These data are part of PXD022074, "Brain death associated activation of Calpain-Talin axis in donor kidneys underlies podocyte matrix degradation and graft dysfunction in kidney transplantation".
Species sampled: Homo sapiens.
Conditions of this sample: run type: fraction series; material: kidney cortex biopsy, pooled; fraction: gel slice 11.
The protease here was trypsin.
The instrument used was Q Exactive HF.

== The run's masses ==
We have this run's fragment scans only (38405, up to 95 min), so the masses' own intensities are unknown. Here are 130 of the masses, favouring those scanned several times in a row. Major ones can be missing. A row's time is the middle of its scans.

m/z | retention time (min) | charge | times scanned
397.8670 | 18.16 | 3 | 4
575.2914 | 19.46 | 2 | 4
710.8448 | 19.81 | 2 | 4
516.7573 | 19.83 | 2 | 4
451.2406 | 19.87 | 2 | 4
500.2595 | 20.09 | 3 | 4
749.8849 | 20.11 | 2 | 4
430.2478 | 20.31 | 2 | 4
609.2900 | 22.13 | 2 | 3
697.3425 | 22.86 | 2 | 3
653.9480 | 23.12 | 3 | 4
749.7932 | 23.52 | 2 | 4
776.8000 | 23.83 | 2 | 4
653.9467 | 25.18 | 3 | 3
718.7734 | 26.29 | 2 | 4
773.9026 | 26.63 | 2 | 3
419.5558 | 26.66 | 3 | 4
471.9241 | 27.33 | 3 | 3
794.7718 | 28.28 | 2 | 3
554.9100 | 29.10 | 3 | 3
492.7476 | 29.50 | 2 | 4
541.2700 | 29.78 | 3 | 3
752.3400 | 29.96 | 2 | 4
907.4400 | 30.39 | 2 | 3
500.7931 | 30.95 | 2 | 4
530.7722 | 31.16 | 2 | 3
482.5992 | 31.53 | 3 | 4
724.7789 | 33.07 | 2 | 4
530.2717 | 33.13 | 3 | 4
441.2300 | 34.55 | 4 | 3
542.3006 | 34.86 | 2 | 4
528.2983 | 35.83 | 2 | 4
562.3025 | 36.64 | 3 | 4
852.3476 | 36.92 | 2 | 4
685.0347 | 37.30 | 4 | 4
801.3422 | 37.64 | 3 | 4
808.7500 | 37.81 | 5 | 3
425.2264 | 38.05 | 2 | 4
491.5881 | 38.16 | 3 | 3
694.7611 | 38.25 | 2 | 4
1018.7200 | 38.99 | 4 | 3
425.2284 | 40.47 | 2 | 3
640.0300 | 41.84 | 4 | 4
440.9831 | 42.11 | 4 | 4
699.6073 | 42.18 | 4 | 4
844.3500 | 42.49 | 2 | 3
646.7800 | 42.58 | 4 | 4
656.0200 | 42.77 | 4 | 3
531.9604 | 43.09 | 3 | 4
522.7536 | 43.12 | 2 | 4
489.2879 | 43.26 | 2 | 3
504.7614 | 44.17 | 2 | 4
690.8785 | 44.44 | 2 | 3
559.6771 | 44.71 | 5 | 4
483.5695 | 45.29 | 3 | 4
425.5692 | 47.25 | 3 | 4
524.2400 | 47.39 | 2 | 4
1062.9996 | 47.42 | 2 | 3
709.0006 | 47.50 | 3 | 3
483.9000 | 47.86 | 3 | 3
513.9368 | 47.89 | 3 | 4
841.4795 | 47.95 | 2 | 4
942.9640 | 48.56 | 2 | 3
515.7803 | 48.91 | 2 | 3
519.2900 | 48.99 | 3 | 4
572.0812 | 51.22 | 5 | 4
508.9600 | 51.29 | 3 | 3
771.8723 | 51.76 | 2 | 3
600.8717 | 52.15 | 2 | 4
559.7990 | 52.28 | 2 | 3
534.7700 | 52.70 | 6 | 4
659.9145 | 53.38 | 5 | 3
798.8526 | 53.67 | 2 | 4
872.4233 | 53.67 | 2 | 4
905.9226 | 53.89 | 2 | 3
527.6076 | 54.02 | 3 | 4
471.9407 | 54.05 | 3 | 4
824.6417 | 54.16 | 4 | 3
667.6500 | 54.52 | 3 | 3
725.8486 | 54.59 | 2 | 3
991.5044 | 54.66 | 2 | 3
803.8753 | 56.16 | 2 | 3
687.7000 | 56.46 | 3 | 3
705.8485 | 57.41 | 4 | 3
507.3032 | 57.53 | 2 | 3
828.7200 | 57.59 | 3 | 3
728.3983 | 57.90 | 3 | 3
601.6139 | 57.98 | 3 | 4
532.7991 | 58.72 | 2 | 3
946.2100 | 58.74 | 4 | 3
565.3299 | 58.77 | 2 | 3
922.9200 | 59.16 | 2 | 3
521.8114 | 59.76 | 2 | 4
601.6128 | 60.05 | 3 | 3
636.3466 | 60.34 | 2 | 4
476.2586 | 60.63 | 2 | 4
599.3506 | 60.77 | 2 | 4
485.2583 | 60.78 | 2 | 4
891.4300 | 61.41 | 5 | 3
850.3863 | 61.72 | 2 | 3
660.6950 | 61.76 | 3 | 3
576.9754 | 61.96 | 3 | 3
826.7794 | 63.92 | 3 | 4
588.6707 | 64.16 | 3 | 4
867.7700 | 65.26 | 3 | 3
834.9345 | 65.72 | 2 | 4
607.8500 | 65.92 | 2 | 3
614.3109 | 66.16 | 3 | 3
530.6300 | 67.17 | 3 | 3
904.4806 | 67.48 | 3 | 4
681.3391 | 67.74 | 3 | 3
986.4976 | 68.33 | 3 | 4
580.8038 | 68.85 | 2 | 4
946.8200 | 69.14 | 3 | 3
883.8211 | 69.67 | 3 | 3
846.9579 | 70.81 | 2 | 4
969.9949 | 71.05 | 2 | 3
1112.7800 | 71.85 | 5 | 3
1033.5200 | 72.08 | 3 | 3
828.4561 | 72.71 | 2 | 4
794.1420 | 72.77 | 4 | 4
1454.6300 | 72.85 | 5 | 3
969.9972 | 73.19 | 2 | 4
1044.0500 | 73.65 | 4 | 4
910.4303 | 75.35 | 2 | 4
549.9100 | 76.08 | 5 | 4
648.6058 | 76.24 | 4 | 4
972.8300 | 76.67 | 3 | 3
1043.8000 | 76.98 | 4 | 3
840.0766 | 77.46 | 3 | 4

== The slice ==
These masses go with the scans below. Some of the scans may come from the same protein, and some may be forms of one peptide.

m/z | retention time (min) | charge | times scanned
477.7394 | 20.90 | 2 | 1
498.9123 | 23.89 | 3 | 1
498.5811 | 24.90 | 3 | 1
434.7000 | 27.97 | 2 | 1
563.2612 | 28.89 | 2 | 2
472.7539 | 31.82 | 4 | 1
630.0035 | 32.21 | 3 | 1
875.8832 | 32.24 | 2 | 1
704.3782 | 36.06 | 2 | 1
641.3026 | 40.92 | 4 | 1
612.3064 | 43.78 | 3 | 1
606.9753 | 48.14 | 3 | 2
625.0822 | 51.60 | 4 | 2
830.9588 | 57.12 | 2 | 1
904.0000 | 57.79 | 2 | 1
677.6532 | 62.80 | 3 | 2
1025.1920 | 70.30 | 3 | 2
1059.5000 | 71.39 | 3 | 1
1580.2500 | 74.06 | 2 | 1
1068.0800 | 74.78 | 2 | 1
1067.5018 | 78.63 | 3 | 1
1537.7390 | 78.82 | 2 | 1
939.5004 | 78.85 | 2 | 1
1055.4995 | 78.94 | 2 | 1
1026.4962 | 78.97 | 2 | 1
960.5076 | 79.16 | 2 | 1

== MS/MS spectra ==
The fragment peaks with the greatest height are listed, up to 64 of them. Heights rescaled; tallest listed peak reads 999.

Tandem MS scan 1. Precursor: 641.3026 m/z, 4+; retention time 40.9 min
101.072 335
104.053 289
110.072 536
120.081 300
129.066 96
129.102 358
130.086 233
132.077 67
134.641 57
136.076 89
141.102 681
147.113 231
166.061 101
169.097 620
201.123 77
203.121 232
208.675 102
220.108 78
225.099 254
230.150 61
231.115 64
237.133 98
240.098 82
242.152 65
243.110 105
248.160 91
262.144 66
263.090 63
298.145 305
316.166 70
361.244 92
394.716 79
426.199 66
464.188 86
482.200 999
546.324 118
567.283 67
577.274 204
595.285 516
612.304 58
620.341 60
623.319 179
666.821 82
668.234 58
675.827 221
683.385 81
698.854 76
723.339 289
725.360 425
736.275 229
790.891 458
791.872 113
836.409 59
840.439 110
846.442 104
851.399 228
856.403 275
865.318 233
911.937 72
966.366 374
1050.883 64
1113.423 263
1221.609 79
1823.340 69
Identified fragments: y1 (147.113); y2 (248.160); y3 (361.244); y5 (546.324); y6 (683.385); y7 (846.442); y10 (1221.609); y11++ (675.827); y12++ (725.360); y13++ (790.891); y14++ (856.403); b2 (225.099); b5 (482.200); b6 (595.285); b6++ (298.145); b7 (723.339); b8 (851.399); b8++ (426.199); y1-H2O (129.102); y1-NH3 (130.086); y2-H2O (230.150); y11-H2O++ (666.821); b5-H2O (464.188); b6-H2O (577.274); int AG (129.066); int MV-CO (203.121); int MV (231.115); int LQ (242.152); int MM (263.090); Q immonium (101.072); M immonium (104.053); H immonium (110.072); Y immonium (136.076)
Proposed sequence: HSAGELQQMMVEC[+57.0215]SKYHGQLTK - near certain, 99%
Protein: Carnitine O-palmitoyltransferase 2, mitochondrial (CPT2, P23786)

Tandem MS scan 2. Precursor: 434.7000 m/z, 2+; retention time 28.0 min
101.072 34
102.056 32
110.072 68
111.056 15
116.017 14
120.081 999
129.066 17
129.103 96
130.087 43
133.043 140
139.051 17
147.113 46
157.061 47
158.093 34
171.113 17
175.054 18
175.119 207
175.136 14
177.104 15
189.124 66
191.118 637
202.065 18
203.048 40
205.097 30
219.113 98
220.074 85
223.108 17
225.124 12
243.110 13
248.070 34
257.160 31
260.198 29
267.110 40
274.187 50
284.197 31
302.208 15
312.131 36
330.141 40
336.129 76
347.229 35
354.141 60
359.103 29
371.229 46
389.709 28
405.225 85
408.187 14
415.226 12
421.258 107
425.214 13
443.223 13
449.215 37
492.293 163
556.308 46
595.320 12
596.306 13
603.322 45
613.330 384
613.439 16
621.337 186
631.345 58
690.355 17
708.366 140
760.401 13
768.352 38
Identified fragments: y1 (175.119); y2 (274.187); y3 (421.258); y4 (492.293); y5 (621.337); y6 (708.366); b2 (248.070); y1-NH3 (158.093); y2-NH3 (257.160); y5-H2O (603.322); y6-H2O (690.355); b3-H2O (359.103); a1 (133.043); a2 (220.074); int AF-CO (191.118); int AF (219.113); E immonium (102.056); F immonium (120.081)
Proposed sequence: C[+57.0215]SEAFVR - very likely, 90%
Protein: Carnitine O-palmitoyltransferase 2, mitochondrial (CPT2, P23786)

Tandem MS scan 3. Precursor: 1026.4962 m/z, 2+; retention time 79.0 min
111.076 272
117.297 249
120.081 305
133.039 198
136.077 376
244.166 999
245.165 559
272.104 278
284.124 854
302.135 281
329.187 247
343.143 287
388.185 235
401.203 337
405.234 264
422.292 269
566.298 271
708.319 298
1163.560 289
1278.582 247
Identified fragments: y2 (244.166); y10 (1163.560); b3 (302.135); b4 (401.203); b3-H2O (284.124); int PFMAFN (708.319); F immonium (120.081)
Proposed sequence: DSVVLNFNPFMAFNPDPK - toss-up, 60%
Protein: Carnitine O-palmitoyltransferase 2, mitochondrial (CPT2, P23786), if the peptide is right

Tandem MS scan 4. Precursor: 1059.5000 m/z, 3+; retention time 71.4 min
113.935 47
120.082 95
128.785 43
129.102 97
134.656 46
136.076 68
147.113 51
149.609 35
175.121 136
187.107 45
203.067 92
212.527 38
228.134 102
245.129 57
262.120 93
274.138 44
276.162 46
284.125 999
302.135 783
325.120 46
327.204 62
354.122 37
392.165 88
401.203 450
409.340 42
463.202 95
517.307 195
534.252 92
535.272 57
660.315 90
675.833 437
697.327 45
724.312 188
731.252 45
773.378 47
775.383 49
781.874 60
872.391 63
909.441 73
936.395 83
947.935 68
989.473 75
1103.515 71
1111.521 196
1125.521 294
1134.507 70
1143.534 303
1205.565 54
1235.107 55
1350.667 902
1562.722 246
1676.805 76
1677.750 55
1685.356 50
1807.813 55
Identified fragments: y1 (175.121); y2 (276.162); y4 (517.307); y7 (909.441); y9 (1125.521); y11 (1350.667); y11++ (675.833); y13 (1562.722); y13++ (781.874); y14 (1676.805); y16++ (947.935); y19++ (1143.534); b2 (203.067); b3 (302.135); b4 (401.203); b7 (775.383); y13-NH3++ (773.378); y19-CH4SO++ (1111.521); y19-H2O++ (1134.507); b3-H2O (284.125); b16-NH3 (1807.813); a3 (274.138); int SV (187.107); int LN (228.134); int PF (245.129); int NF (262.120); int VLN (327.204); int PFM[+15.9949] (392.165); int PFM[+15.9949]A (463.202); int PFM[+15.9949]AFN (724.312); F immonium (120.082); Y immonium (136.076)
Proposed sequence: DSVVLNFNPFM[+15.9949]AFNPDPKSEYNDQLTR isolated at M+2 - likely, 65%; DSVVLNFN[+0.9840]PFM[+15.9949]AFNPDPKSEYNDQLTR isolated at M+1 - long shot, 15%; DSVVLN[+0.9840]FNPFM[+15.9949]AFNPDPKSEYNDQLTR isolated at M+1 - long shot, 15%
Either deamidation, or the instrument picked a heavier isotope.
Protein: Carnitine O-palmitoyltransferase 2, mitochondrial (CPT2, P23786)

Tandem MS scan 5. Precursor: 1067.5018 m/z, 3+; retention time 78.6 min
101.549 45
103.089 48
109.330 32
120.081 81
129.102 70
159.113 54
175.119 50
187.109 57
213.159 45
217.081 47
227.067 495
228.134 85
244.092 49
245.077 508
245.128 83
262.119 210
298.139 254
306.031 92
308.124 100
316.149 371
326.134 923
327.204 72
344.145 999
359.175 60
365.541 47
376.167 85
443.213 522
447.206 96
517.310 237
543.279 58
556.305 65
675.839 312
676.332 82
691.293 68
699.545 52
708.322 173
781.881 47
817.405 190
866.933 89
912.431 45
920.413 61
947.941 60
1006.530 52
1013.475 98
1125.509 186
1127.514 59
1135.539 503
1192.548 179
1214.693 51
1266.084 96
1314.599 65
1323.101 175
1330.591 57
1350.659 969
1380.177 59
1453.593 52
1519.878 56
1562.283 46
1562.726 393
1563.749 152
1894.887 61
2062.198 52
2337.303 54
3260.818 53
Identified fragments: y1 (175.119); y4 (517.310); y9 (1125.509); y11 (1350.659); y11++ (675.839); y13 (1562.726); y13++ (781.881); y15++ (912.431); y16 (1894.887); y16++ (947.941); y17++ (1013.475); y19++ (1135.539); y20++ (1192.548); y21++ (1266.084); y22++ (1323.101); b2 (245.077); b3 (344.145); b4 (443.213); b5 (556.305); b7 (817.405); y22-NH3++ (1314.599); b2-H2O (227.067); b3-H2O (326.134); a2 (217.081); a3 (316.149); int SV-CO (159.113); int SV (187.109); int VL (213.159); int LN (228.134); int DQ (244.092); int PF (245.128); int NF (262.119); int VLN (327.204); int PFM (376.167); int PFMA (447.206); F immonium (120.081)
Proposed sequence: [+42.0106]-DSVVLNFNPFMAFNPDPKSEYNDQLTR - very likely, 90%
Protein: Carnitine O-palmitoyltransferase 2, mitochondrial (CPT2, P23786)

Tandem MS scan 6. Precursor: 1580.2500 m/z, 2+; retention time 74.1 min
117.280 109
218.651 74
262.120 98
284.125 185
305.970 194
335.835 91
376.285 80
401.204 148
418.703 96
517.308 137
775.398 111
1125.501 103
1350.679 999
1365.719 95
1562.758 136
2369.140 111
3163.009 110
Identified fragments: y4 (517.308); y9 (1125.501); y11 (1350.679); y13 (1562.758); b4 (401.204); b7 (775.398); b3-H2O (284.125); int NF (262.120)
Proposed sequence: DSVVLNFNPFMAFNPDPKSEYNDQLTR isolated at M+1 - toss-up, 55%
Protein: Carnitine O-palmitoyltransferase 2, mitochondrial (CPT2, P23786), if the peptide is right

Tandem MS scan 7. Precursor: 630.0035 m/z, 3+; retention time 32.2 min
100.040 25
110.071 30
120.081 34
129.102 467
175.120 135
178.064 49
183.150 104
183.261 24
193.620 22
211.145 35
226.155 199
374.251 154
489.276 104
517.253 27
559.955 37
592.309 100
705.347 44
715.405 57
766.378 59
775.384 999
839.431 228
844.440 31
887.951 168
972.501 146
Identified fragments: y1 (175.120); y3 (374.251); y4 (489.276); y6 (705.347); y13++ (775.384); y14++ (839.431); y14+++ (559.955); y15++ (887.951); y15+++ (592.309); b2 (211.145); y13-H2O++ (766.378); a2 (183.150); int PK (226.155); F immonium (120.081)
Proposed sequence: LPKPSRDELFTDDKAR - very likely, 90%
Protein: Carnitine O-palmitoyltransferase 2, mitochondrial (CPT2, P23786)

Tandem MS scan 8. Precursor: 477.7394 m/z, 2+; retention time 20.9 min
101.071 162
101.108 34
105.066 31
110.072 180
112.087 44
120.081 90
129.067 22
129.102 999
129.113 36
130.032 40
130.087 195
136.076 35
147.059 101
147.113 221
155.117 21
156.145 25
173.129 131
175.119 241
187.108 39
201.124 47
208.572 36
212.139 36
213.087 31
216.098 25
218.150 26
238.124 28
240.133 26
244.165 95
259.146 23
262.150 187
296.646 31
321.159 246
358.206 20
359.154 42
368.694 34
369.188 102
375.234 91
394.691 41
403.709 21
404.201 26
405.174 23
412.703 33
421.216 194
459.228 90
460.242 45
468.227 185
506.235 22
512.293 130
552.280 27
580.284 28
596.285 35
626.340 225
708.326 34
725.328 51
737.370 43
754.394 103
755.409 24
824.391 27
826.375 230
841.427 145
Identified fragments: y1 (147.113); y2 (321.159); y3 (468.227); y4 (596.285); y5 (725.328); y6 (826.375); y1-H2O (129.102); y1-NH3 (130.087); y6-NH3++ (405.174); b2-H2O (212.139); a1 (101.108); int TEQ (359.154); Q immonium (101.071); F immonium (120.081)
Proposed sequence: KTEQFC[+71.0371]K - likely, 75%
Protein: Carnitine O-palmitoyltransferase 2, mitochondrial (CPT2, P23786), if the peptide is right

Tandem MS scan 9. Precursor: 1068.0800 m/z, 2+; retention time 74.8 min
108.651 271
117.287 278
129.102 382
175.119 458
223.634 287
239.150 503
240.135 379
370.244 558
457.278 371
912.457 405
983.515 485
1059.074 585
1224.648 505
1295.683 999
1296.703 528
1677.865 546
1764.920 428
Identified fragments: y1 (175.119); y8 (983.515); y10 (1224.648); y11 (1295.683); y15 (1677.865); y16 (1764.920); b3 (370.244); b4 (457.278); b2-H2O (239.150); b2-NH3 (240.135); prec-NH3++ (1059.074)
Proposed sequence: QKLSPDAVAQLAFQMAFLR isolated at M+1 - very likely, 90%
Protein: Carnitine O-palmitoyltransferase 2, mitochondrial (CPT2, P23786)

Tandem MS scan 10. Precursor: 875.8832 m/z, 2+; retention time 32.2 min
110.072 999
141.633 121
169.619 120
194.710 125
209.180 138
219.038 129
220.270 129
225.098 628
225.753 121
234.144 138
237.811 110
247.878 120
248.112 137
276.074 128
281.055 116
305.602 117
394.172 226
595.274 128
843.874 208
Identified fragments: y2 (234.144); y3 (394.172); b2 (225.098); b6 (595.274); H immonium (110.072)
Proposed sequence: HSAGELQQM[+15.9949]MVEC[+57.0215]SK - toss-up, 45%; HSAGELQQMM[+15.9949]VEC[+57.0215]SK - toss-up, 45%
The site of the modification is ambiguous.
Protein: Carnitine O-palmitoyltransferase 2, mitochondrial (CPT2, P23786)

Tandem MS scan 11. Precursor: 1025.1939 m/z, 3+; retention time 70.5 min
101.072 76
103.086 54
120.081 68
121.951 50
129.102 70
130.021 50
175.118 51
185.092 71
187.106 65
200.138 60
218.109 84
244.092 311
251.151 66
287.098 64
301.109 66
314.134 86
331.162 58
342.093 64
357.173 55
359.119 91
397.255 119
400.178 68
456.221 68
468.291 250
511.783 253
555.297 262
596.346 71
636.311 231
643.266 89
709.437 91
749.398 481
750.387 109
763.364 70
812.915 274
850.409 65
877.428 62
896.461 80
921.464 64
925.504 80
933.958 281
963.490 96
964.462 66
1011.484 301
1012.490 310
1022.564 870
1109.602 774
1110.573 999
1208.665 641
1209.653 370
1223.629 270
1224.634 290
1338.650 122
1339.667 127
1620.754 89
Identified fragments: y3 (397.255); y4 (468.291); y5 (596.346); y6 (709.437); y8 (925.504); y9 (1022.564); y9++ (511.783); y10 (1109.602); y10++ (555.297); y11 (1208.665); b5 (636.311); b6 (749.398); b7 (896.461); b8 (1011.484); b9 (1110.573); b10 (1223.629); b11 (1338.650); y1-H2O (129.102); b4-NH3 (456.221); b14-H2O (1620.754); int SP (185.092); int VS (187.106); int DQ (244.092); int HL (251.151); int DGN (287.098); int PSE (314.134); int LDQ (357.173); int DQD (359.119); int DGNI (400.178); Q immonium (101.072); F immonium (120.081); b8 isotope (1012.490); b10 isotope (1224.634)
Proposed sequence: [+26.0157]-KGNFYIFDVLDQDGNIVSPSEIQAHLK - toss-up, 55%
Protein: Carnitine O-palmitoyltransferase 2, mitochondrial (CPT2, P23786), if the peptide is right

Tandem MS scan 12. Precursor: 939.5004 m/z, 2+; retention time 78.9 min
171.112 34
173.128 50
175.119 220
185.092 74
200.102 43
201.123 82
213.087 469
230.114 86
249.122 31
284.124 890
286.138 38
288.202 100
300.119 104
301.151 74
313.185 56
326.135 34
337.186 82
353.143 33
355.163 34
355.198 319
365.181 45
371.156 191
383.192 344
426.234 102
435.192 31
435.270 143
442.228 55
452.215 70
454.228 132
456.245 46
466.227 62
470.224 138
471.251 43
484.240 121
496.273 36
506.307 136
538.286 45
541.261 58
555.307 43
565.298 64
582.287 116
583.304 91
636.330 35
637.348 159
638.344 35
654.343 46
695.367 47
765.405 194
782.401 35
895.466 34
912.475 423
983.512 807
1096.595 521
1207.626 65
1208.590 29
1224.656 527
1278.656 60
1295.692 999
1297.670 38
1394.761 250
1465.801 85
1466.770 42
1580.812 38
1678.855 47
Identified fragments: y1 (175.119); y2 (288.202); y3 (435.270); y4 (506.307); y5 (637.348); y6 (765.405); y7 (912.475); y8 (983.512); y9 (1096.595); y10 (1224.656); y11 (1295.692); y12 (1394.761); y13 (1465.801); y14 (1580.812); b2 (201.123); b5 (484.240); b6 (583.304); b7 (654.343); b8 (782.401); y10-NH3 (1207.626); y11-NH3 (1278.656); b5-H2O (466.227); b6-H2O (565.298); b7-H2O (636.330); a2 (173.128); a5 (456.245); int AV (171.112); int SP (185.092); int AQ (200.102); int PD (213.087); int PDA (284.124); int DAV (286.138); int SPD (300.119); int AQL (313.185); int SPDA (371.156); int PDAV (383.192); int PDAVA (454.228); int PDAVAQ (582.287)
Proposed sequence: LSPDAVAQLAFQMAFLR - near certain, 99%
Protein: Carnitine O-palmitoyltransferase 2, mitochondrial (CPT2, P23786)

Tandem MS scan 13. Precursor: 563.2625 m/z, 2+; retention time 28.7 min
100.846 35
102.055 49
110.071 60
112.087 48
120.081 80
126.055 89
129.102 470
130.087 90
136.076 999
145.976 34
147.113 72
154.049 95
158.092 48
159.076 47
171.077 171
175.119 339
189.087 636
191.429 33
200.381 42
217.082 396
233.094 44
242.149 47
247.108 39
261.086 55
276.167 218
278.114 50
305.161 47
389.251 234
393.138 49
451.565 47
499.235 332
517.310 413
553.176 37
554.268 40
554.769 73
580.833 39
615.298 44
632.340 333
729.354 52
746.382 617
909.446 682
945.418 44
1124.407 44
Identified fragments: y1 (175.119); y2 (276.167); y3 (389.251); y4 (517.310); y5 (632.340); y6 (746.382); y7 (909.446); b2 (217.082); y1-NH3 (158.092); y6-NH3 (729.354); a2 (189.087); int QL (242.149); int YN (278.114); int YND (393.138); E immonium (102.055); R-NH3 immonium (112.087); Y immonium (136.076)
Proposed sequence: SEYNDQLTR - near certain, 99%
Protein: Carnitine O-palmitoyltransferase 2, mitochondrial (CPT2, P23786)

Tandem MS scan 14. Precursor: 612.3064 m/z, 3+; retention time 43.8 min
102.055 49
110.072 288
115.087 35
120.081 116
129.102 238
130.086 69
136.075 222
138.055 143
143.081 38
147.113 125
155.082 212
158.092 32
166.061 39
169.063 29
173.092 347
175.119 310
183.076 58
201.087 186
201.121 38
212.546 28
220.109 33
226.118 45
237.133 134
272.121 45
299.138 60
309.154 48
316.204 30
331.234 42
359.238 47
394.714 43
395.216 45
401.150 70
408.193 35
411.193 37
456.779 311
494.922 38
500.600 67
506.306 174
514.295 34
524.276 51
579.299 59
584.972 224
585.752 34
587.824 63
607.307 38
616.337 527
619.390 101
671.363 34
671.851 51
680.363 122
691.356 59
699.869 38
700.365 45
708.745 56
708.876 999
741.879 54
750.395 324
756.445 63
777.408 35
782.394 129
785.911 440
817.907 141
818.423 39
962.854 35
Identified fragments: y1 (175.119); y3 (359.238); y4 (506.306); y5 (619.390); y6 (756.445); y7++ (456.779); y8++ (514.295); y9++ (587.824); y10++ (616.337); y11++ (680.363); y12++ (708.876); y13++ (782.394); y14++ (817.907); b2 (201.087); b3 (272.121); y1-NH3 (158.092); y11-H2O++ (671.363); y11-NH3++ (671.851); y12-H2O++ (699.869); y12-NH3++ (700.365); y13-CH4SO++ (750.395); y14-CH4SO++ (785.911); b2-H2O (183.076); b4-H2O (401.150); a1 (102.055); a2 (173.092); int AA-CO (115.087); int AA (143.081); H immonium (110.072); F immonium (120.081)
Proposed sequence: EAAM[+15.9949]GQGFDRHLFALR - near certain, 99%
Protein: Carnitine O-palmitoyltransferase 2, mitochondrial (CPT2, P23786)

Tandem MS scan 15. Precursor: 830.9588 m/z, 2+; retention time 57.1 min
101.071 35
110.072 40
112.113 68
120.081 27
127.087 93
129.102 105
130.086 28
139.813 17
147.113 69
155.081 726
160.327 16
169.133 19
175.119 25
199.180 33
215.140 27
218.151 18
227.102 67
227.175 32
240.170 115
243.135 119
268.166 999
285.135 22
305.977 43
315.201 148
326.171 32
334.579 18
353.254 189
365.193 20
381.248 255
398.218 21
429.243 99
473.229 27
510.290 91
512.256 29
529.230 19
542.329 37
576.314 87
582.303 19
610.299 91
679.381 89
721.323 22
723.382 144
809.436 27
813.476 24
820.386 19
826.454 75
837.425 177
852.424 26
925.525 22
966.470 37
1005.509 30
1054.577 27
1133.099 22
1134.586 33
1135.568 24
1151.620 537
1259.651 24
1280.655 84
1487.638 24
Identified fragments: y1 (147.113); y2 (218.151); y3 (315.201); y4 (429.243); y5 (542.329); y6 (679.381); y7 (826.454); y8 (925.525); y9 (1054.577); y10 (1151.620); y10++ (576.314); y11 (1280.655); b2 (155.081); b3 (268.166); b4 (381.248); b5 (510.290); y1-H2O (129.102); y1-NH3 (130.086); y7-NH3 (809.436); y10-NH3 (1134.586); a2 (127.087); a3 (240.170); a4 (353.254); int LL-CO (199.180); int LE-CO (215.140); int EP (227.102); int LL (227.175); int LE (243.135); int FH (285.135); int PEV (326.171); int HLN (365.193); int FHL (398.218); int PEVFH (610.299); int PEVFHL (723.382); H immonium (110.072); F immonium (120.081)
Proposed sequence: [+26.0157]-AGLLEPEVFHLNPAK - very likely, 90%
Protein: Carnitine O-palmitoyltransferase 2, mitochondrial (CPT2, P23786)

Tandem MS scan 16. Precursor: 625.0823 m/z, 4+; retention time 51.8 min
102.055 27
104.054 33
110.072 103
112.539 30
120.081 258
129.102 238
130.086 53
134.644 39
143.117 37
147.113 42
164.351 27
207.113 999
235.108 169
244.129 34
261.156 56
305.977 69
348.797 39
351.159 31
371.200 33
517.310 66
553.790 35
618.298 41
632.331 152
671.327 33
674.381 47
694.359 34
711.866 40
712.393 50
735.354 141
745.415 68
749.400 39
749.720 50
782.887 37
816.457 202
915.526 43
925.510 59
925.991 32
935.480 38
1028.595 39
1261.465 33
Identified fragments: y1 (147.113); y2 (261.156); y4 (517.310); y5 (632.331); y6 (745.415); y7 (816.457); y8 (915.526); y16++ (925.510); b2 (235.108); b12++ (671.327); b13++ (735.354); y1-H2O (129.102); y1-NH3 (130.086); y2-NH3 (244.129); y3-H2O (371.200); b14-H2O++ (782.887); a2 (207.113); E immonium (102.055); H immonium (110.072); F immonium (120.081)
Proposed sequence: SFENGIGKELHEQLVALDKQNK - near certain, 99%
Protein: Carnitine O-palmitoyltransferase 2, mitochondrial (CPT2, P23786)

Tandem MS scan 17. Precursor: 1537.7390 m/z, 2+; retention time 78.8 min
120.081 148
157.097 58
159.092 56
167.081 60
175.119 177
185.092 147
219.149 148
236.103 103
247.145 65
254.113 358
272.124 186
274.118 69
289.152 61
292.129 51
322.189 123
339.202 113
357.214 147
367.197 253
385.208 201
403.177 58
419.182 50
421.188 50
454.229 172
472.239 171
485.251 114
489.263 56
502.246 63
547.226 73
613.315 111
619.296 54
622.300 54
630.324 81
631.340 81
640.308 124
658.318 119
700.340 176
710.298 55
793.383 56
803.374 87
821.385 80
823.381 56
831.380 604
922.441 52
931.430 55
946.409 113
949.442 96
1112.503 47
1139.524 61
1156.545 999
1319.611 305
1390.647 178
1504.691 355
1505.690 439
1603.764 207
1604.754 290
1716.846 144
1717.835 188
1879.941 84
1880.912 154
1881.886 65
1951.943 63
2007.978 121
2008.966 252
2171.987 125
Identified fragments: y1 (175.119); y2 (322.189); y3 (485.251); y4 (613.315); y5 (700.340); y6 (831.380); y7 (946.409); y9 (1156.545); y10 (1319.611); y11 (1390.647); y12 (1504.691); y13 (1603.764); y14 (1716.846); y17 (2007.978); b2 (247.145); b6 (631.340); y9-NH3 (1139.524); y13-H2O++ (793.383); a2 (219.149); int PS-CO (157.097); int PS-H2O (167.081); int PS (185.092); int PSS-H2O (254.113); int PSS (272.124); int SW (274.118); int QY (292.129); int PSSL (385.208); int PSSLS (472.239); int PSSLSW (658.318); F immonium (120.081); W immonium (159.092); y12 isotope (1505.690); y13 isotope (1604.754); y14 isotope (1717.835); y17 isotope (2008.966)
Proposed sequence: FVPSSLSWYGAYLVNAYPLDMSQYFR - near certain, 99%
Protein: Carnitine O-palmitoyltransferase 2, mitochondrial (CPT2, P23786)

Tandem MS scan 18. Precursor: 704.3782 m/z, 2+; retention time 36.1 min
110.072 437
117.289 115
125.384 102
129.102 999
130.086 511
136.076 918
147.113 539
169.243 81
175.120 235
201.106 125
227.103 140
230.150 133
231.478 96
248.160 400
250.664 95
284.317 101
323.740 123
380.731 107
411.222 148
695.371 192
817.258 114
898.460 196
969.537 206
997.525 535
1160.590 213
Identified fragments: y1 (147.113); y2 (248.160); y3 (411.222); b8 (898.460); b9 (997.525); b10 (1160.590); y1-H2O (129.102); y1-NH3 (130.086); y2-H2O (230.150); a9 (969.537); prec-H2O++ (695.371); Y immonium (136.076)
Proposed sequence: [+42.0106]-TETIRPASVYTK - toss-up, 40%
Protein: Carnitine O-palmitoyltransferase 2, mitochondrial (CPT2, P23786), if the peptide is right

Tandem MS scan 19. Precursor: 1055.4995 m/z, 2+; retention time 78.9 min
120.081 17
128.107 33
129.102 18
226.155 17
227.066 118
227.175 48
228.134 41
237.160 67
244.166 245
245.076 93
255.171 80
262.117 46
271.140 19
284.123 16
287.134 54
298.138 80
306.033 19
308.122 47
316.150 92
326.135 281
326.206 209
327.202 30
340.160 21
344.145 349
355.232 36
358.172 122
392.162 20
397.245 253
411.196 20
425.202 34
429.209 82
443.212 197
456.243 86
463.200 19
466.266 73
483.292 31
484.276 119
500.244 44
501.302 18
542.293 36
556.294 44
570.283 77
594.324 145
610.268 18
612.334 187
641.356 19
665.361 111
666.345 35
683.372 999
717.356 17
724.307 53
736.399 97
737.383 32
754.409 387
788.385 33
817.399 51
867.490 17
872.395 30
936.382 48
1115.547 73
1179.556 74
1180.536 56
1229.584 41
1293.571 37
Against scan 5, this peptide measures about 1090.50 Da lighter. Shared peaks include scan 5's b2, b3, b4, b5 and b7.
Identified fragments: y2 (244.166); y4 (456.243); y5 (570.283); y6 (717.356); y7 (788.385); y10 (1179.556); y11 (1293.571); b2 (245.076); b3 (344.145); b4 (443.212); b5 (556.294); b7 (817.399); y1-H2O (129.102); y2-H2O (226.155); y10-CH4SO (1115.547); y11-CH4SO (1229.584); b2-H2O (227.066); b3-H2O (326.135); b4-H2O (425.202); a3 (316.150); int VLN (327.202); int PFM[+15.9949] (392.162); int PFM[+15.9949]A (463.200); int PFM[+15.9949]AF (610.268); int PFM[+15.9949]AFN (724.307); F immonium (120.081)
Proposed sequence: [+42.0106]-DSVVLNFNPFM[+15.9949]AFNPDPK - very likely, 85%
Protein: Carnitine O-palmitoyltransferase 2, mitochondrial (CPT2, P23786)

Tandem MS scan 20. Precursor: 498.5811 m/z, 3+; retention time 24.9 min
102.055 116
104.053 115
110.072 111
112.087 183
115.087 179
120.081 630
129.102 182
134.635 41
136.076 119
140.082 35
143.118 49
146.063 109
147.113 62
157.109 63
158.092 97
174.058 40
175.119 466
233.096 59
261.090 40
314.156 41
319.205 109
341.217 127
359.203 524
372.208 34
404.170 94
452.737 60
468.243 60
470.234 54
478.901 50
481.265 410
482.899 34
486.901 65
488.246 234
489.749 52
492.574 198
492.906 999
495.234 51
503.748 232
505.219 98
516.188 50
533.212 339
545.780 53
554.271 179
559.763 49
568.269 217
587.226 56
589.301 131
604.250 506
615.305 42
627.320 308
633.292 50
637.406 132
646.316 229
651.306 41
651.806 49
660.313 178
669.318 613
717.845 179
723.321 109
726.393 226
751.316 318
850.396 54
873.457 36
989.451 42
Identified fragments: y1 (175.119); y3 (359.203); y4 (488.246); y6++ (372.208); y8++ (481.265); y9++ (545.780); y10++ (589.301); y11++ (669.318); b3 (404.170); b4 (533.212); b5 (604.250); b6 (751.316); b7 (850.396); b8++ (503.748); b9++ (568.269); b11++ (660.313); y1-H2O (157.109); y1-NH3 (158.092); y4-H2O (470.234); y5-NH3 (627.320); y6-NH3 (726.393); y7-NH3 (873.457); b4-NH3 (516.188); b5-NH3 (587.226); b8-NH3 (989.451); b8-NH3++ (495.234); b9-NH3++ (559.763); b11-H2O++ (651.306); b11-NH3++ (651.806); a4 (505.219); a6 (723.321); prec-H2O+++ (492.574); prec-NH3+++ (492.906); E immonium (102.055); R-NH3 immonium (112.087); F immonium (120.081)
Proposed sequence: RC[+57.0215]SEAFVREPSR - near certain, 99%
Protein: Carnitine O-palmitoyltransferase 2, mitochondrial (CPT2, P23786)

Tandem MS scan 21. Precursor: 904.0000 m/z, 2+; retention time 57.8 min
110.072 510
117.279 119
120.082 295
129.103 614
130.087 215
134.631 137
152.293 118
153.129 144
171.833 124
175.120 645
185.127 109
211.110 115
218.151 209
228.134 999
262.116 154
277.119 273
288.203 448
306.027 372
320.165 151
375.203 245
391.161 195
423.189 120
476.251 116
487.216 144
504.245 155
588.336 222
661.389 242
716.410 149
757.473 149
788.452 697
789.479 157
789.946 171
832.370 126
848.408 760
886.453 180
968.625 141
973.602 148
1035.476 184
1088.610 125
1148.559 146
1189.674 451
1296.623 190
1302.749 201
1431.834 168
Identified fragments: y2 (218.151); y7 (661.389); y8 (789.479); y10 (973.602); y11 (1088.610); y12 (1189.674); y13 (1302.749); y14 (1431.834); y14++ (716.410); y15++ (789.946); b2 (228.134); b3 (375.203); b4 (504.245); y1-H2O (129.103); y1-NH3 (130.087); b2-NH3 (211.110); b4-NH3 (487.216); a4 (476.251); int NFE (391.161); F immonium (120.082)
Proposed sequence: LNFELTDALKTGITAAK isolated at M+1 - near certain, 99%
Protein: Carnitine O-palmitoyltransferase 2, mitochondrial (CPT2, P23786)

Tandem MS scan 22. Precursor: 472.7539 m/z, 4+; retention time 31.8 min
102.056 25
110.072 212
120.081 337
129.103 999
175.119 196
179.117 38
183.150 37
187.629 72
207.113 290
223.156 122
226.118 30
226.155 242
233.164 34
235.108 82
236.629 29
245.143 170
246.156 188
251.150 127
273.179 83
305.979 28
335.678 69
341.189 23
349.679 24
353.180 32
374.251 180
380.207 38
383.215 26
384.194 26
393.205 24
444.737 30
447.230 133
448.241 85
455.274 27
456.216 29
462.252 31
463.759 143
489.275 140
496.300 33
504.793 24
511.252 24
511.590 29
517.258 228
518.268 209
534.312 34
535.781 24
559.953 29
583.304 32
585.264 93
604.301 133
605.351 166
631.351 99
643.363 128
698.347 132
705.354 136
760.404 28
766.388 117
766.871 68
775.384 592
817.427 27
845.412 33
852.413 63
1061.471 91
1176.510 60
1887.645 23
Same neutral mass as scan 7, in a different charge state and at about the same time. The peaks in common include that scan's y1, y3, y4, y6, y13++ and y14+++.
Identified fragments: y1 (175.119); y2 (246.156); y3 (374.251); y3++ (187.629); y4 (489.275); y4++ (245.143); y5 (604.301); y6 (705.354); y6++ (353.180); y7 (852.413); y13++ (775.384); y13+++ (517.258); y14+++ (559.953); b8++ (462.252); y3-NH3++ (179.117); y4-NH3++ (236.629); y13-H2O++ (766.388); y13-NH3++ (766.871); a2 (183.150); int PSRDE (585.264); int PSRDEL (698.347); E immonium (102.056); F immonium (120.081)
Proposed sequence: LPKPSRDELFTDDKAR - near certain, 99%
Protein: Carnitine O-palmitoyltransferase 2, mitochondrial (CPT2, P23786)

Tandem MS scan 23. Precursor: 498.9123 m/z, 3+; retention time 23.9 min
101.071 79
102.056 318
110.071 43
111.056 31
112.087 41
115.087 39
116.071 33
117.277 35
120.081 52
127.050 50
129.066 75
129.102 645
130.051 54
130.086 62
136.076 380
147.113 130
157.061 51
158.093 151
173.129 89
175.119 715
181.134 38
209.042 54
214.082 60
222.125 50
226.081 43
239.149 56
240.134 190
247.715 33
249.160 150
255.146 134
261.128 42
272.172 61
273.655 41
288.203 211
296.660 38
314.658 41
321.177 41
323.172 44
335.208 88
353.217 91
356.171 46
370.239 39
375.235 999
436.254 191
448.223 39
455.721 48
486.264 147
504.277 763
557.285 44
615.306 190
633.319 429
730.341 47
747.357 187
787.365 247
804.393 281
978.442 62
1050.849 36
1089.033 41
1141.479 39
Identified fragments: y1 (175.119); y2 (288.203); y3 (375.235); y4 (504.277); y5 (633.319); y6 (747.357); y7 (804.393); y9 (978.442); y1-NH3 (158.093); y4-H2O (486.264); y5-H2O (615.306); y7-NH3 (787.365); b2-H2O (239.149); b2-NH3 (240.134); b2-H2O++ (120.081); b3-NH3 (353.217); a1 (101.071); int LM[+15.9949] (261.128); E immonium (102.056); R-NH3 immonium (112.087)
Proposed sequence: QKLM[+15.9949]SSGNEESLR - near certain, 99%
Protein: Carnitine O-palmitoyltransferase 2, mitochondrial (CPT2, P23786)

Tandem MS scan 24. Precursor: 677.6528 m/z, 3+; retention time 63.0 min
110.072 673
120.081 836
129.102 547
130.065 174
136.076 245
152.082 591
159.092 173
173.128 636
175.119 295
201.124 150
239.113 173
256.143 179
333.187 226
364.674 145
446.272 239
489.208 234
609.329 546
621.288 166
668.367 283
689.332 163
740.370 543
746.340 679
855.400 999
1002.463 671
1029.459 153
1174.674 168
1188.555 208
Identified fragments: y1 (175.119); y3 (333.187); y4 (446.272); y5 (609.329); y6 (740.370); y7 (855.400); y8 (1002.463); y9 (1188.555); b2 (239.113); b4 (489.208); b6 (689.332); b7 (746.340); b9 (1029.459); b7-H2O++ (364.674); int IS-CO (173.128); int IS (201.124); H immonium (110.072); F immonium (120.081); Y immonium (136.076); W immonium (159.092)
Proposed sequence: HTSYISGPWFDMYLSAR - near certain, 99%
Protein: Carnitine O-palmitoyltransferase 2, mitochondrial (CPT2, P23786)

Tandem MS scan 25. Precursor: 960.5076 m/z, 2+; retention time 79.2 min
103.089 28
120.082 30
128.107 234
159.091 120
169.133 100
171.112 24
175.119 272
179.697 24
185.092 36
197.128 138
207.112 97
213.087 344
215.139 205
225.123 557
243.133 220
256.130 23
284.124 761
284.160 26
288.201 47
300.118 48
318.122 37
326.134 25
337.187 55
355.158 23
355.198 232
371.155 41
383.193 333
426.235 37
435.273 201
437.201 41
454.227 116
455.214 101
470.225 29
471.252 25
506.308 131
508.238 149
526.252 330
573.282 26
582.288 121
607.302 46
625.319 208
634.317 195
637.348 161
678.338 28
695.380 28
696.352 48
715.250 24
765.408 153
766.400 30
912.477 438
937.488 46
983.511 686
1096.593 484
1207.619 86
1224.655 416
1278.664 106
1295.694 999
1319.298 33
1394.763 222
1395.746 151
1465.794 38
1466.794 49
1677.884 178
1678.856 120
Compared with scan 12, this peptide measures about 42.01 Da heavier. The peaks in common include that scan's y6, y7, y8, y9, y10, y11, y12 and y13. Moved by the same mass: that scan's b2 to 243.133, b5 to 526.252, b6 to 625.319, b7 to 696.352.
Identified fragments: y1 (175.119); y2 (288.201); y3 (435.273); y4 (506.308); y5 (637.348); y6 (765.408); y7 (912.477); y8 (983.511); y9 (1096.593); y10 (1224.655); y11 (1295.694); y12 (1394.763); y13 (1465.794); y15 (1677.884); b2 (243.133); b4 (455.214); b5 (526.252); b6 (625.319); b7 (696.352); b9 (937.488); y10-NH3 (1207.619); y11-NH3 (1278.664); b2-H2O (225.123); b4-H2O (437.201); b5-H2O (508.238); b6-H2O (607.302); b7-H2O (678.338); a1 (128.107); a2 (215.139); int AV (171.112); int SP (185.092); int PD (213.087); int PDA (284.124); int SPD (300.118); int SPDA (371.155); int PDAV (383.193); int PDAVA (454.227); int PDAVAQ (582.288); F immonium (120.082); y13 isotope (1466.794)
Proposed sequence: [+42.0106]-LSPDAVAQLAFQMAFLR - toss-up, 55%
Protein: Carnitine O-palmitoyltransferase 2, mitochondrial (CPT2, P23786), if the peptide is right

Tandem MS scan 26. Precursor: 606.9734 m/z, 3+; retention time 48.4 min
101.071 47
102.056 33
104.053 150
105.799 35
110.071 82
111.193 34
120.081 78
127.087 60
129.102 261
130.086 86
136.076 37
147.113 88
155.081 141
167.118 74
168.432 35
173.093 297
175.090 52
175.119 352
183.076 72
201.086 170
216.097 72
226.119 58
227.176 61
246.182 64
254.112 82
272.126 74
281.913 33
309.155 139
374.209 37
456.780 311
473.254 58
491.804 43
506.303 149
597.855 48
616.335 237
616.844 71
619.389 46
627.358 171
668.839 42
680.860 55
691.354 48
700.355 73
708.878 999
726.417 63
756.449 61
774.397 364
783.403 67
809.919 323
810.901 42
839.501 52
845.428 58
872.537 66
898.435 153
Compared with scan 14, the neutral mass is about 16.00 Da lighter. Shared peaks include that scan's b3, y1, y4, y5, y6, y7++, y10++ and y12++. Shifted by that mass, divided by the ion's charge: scan 14's y13++ to 774.397, y14++ to 809.919.
Identified fragments: y1 (175.119); y4 (506.303); y5 (619.389); y6 (756.449); y7++ (456.780); y10++ (616.335); y12++ (708.878); y13++ (774.397); y14++ (809.919); y15++ (845.428); b2 (201.086); b3 (272.126); y12-NH3++ (700.355); b2-H2O (183.076); b3-H2O (254.112); a1 (102.056); a2 (173.093); Q immonium (101.071); M immonium (104.053); H immonium (110.071); F immonium (120.081)
Proposed sequence: EAAMGQGFDRHLFALR - near certain, 99%
Protein: Carnitine O-palmitoyltransferase 2, mitochondrial (CPT2, P23786)

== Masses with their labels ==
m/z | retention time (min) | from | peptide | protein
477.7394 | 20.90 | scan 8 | KTEQFC[+71.0371]K (uncertain) | CPT2, if the peptide is right
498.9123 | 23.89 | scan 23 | QKLM[+15.9949]SSGNEESLR | CPT2
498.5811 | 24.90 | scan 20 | RC[+57.0215]SEAFVREPSR | CPT2
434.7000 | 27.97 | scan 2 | C[+57.0215]SEAFVR | CPT2
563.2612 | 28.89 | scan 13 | SEYNDQLTR | CPT2
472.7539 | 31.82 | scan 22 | LPKPSRDELFTDDKAR | CPT2
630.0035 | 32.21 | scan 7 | LPKPSRDELFTDDKAR | CPT2
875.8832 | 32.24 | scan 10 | HSAGELQQM[+15.9949]MVEC[+57.0215]SK (site uncertain) | CPT2
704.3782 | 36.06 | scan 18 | [+42.0106]-TETIRPASVYTK (only a guess) | CPT2, if the peptide is right
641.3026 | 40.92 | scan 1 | HSAGELQQMMVEC[+57.0215]SKYHGQLTK | CPT2
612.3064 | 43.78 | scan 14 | EAAM[+15.9949]GQGFDRHLFALR | CPT2
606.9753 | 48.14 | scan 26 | EAAMGQGFDRHLFALR | CPT2
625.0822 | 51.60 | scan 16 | SFENGIGKELHEQLVALDKQNK | CPT2
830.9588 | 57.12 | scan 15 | [+26.0157]-AGLLEPEVFHLNPAK | CPT2
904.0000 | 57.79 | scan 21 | LNFELTDALKTGITAAK isolated at M+1 | CPT2
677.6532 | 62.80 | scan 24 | HTSYISGPWFDMYLSAR | CPT2
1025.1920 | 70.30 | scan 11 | [+26.0157]-KGNFYIFDVLDQDGNIVSPSEIQAHLK (uncertain) | CPT2, if the peptide is right
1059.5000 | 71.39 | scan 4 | DSVVLNFNPFM[+15.9949]AFNPDPKSEYNDQLTR isolated at M+2 (uncertain) | CPT2
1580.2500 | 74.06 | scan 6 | DSVVLNFNPFMAFNPDPKSEYNDQLTR isolated at M+1 (uncertain) | CPT2, if the peptide is right
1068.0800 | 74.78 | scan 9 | QKLSPDAVAQLAFQMAFLR isolated at M+1 | CPT2
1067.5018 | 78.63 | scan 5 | [+42.0106]-DSVVLNFNPFMAFNPDPKSEYNDQLTR | CPT2
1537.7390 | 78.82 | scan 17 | FVPSSLSWYGAYLVNAYPLDMSQYFR | CPT2
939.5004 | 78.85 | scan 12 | LSPDAVAQLAFQMAFLR | CPT2
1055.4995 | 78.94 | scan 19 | [+42.0106]-DSVVLNFNPFM[+15.9949]AFNPDPK | CPT2
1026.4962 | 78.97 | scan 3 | DSVVLNFNPFMAFNPDPK (uncertain) | CPT2, if the peptide is right
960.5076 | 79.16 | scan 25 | [+42.0106]-LSPDAVAQLAFQMAFLR (uncertain) | CPT2, if the peptide is right

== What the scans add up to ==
- Scans 1, 2, 4, 5, 7, 9, 10, 12, 13, 14, 15, 16, 17, 19, 20, 21, 22, 23, 24 and 26: 17 peptides of Carnitine O-palmitoyltransferase 2, mitochondrial (CPT2, P23786). These scans cover residues 86-151, 168-182, 194-219, 226-241, 304-316, 415-431, 459-477 and 511-560 of its 658 residues. Scans 3, 6, 8, 11, 18 and 25 may belong here too.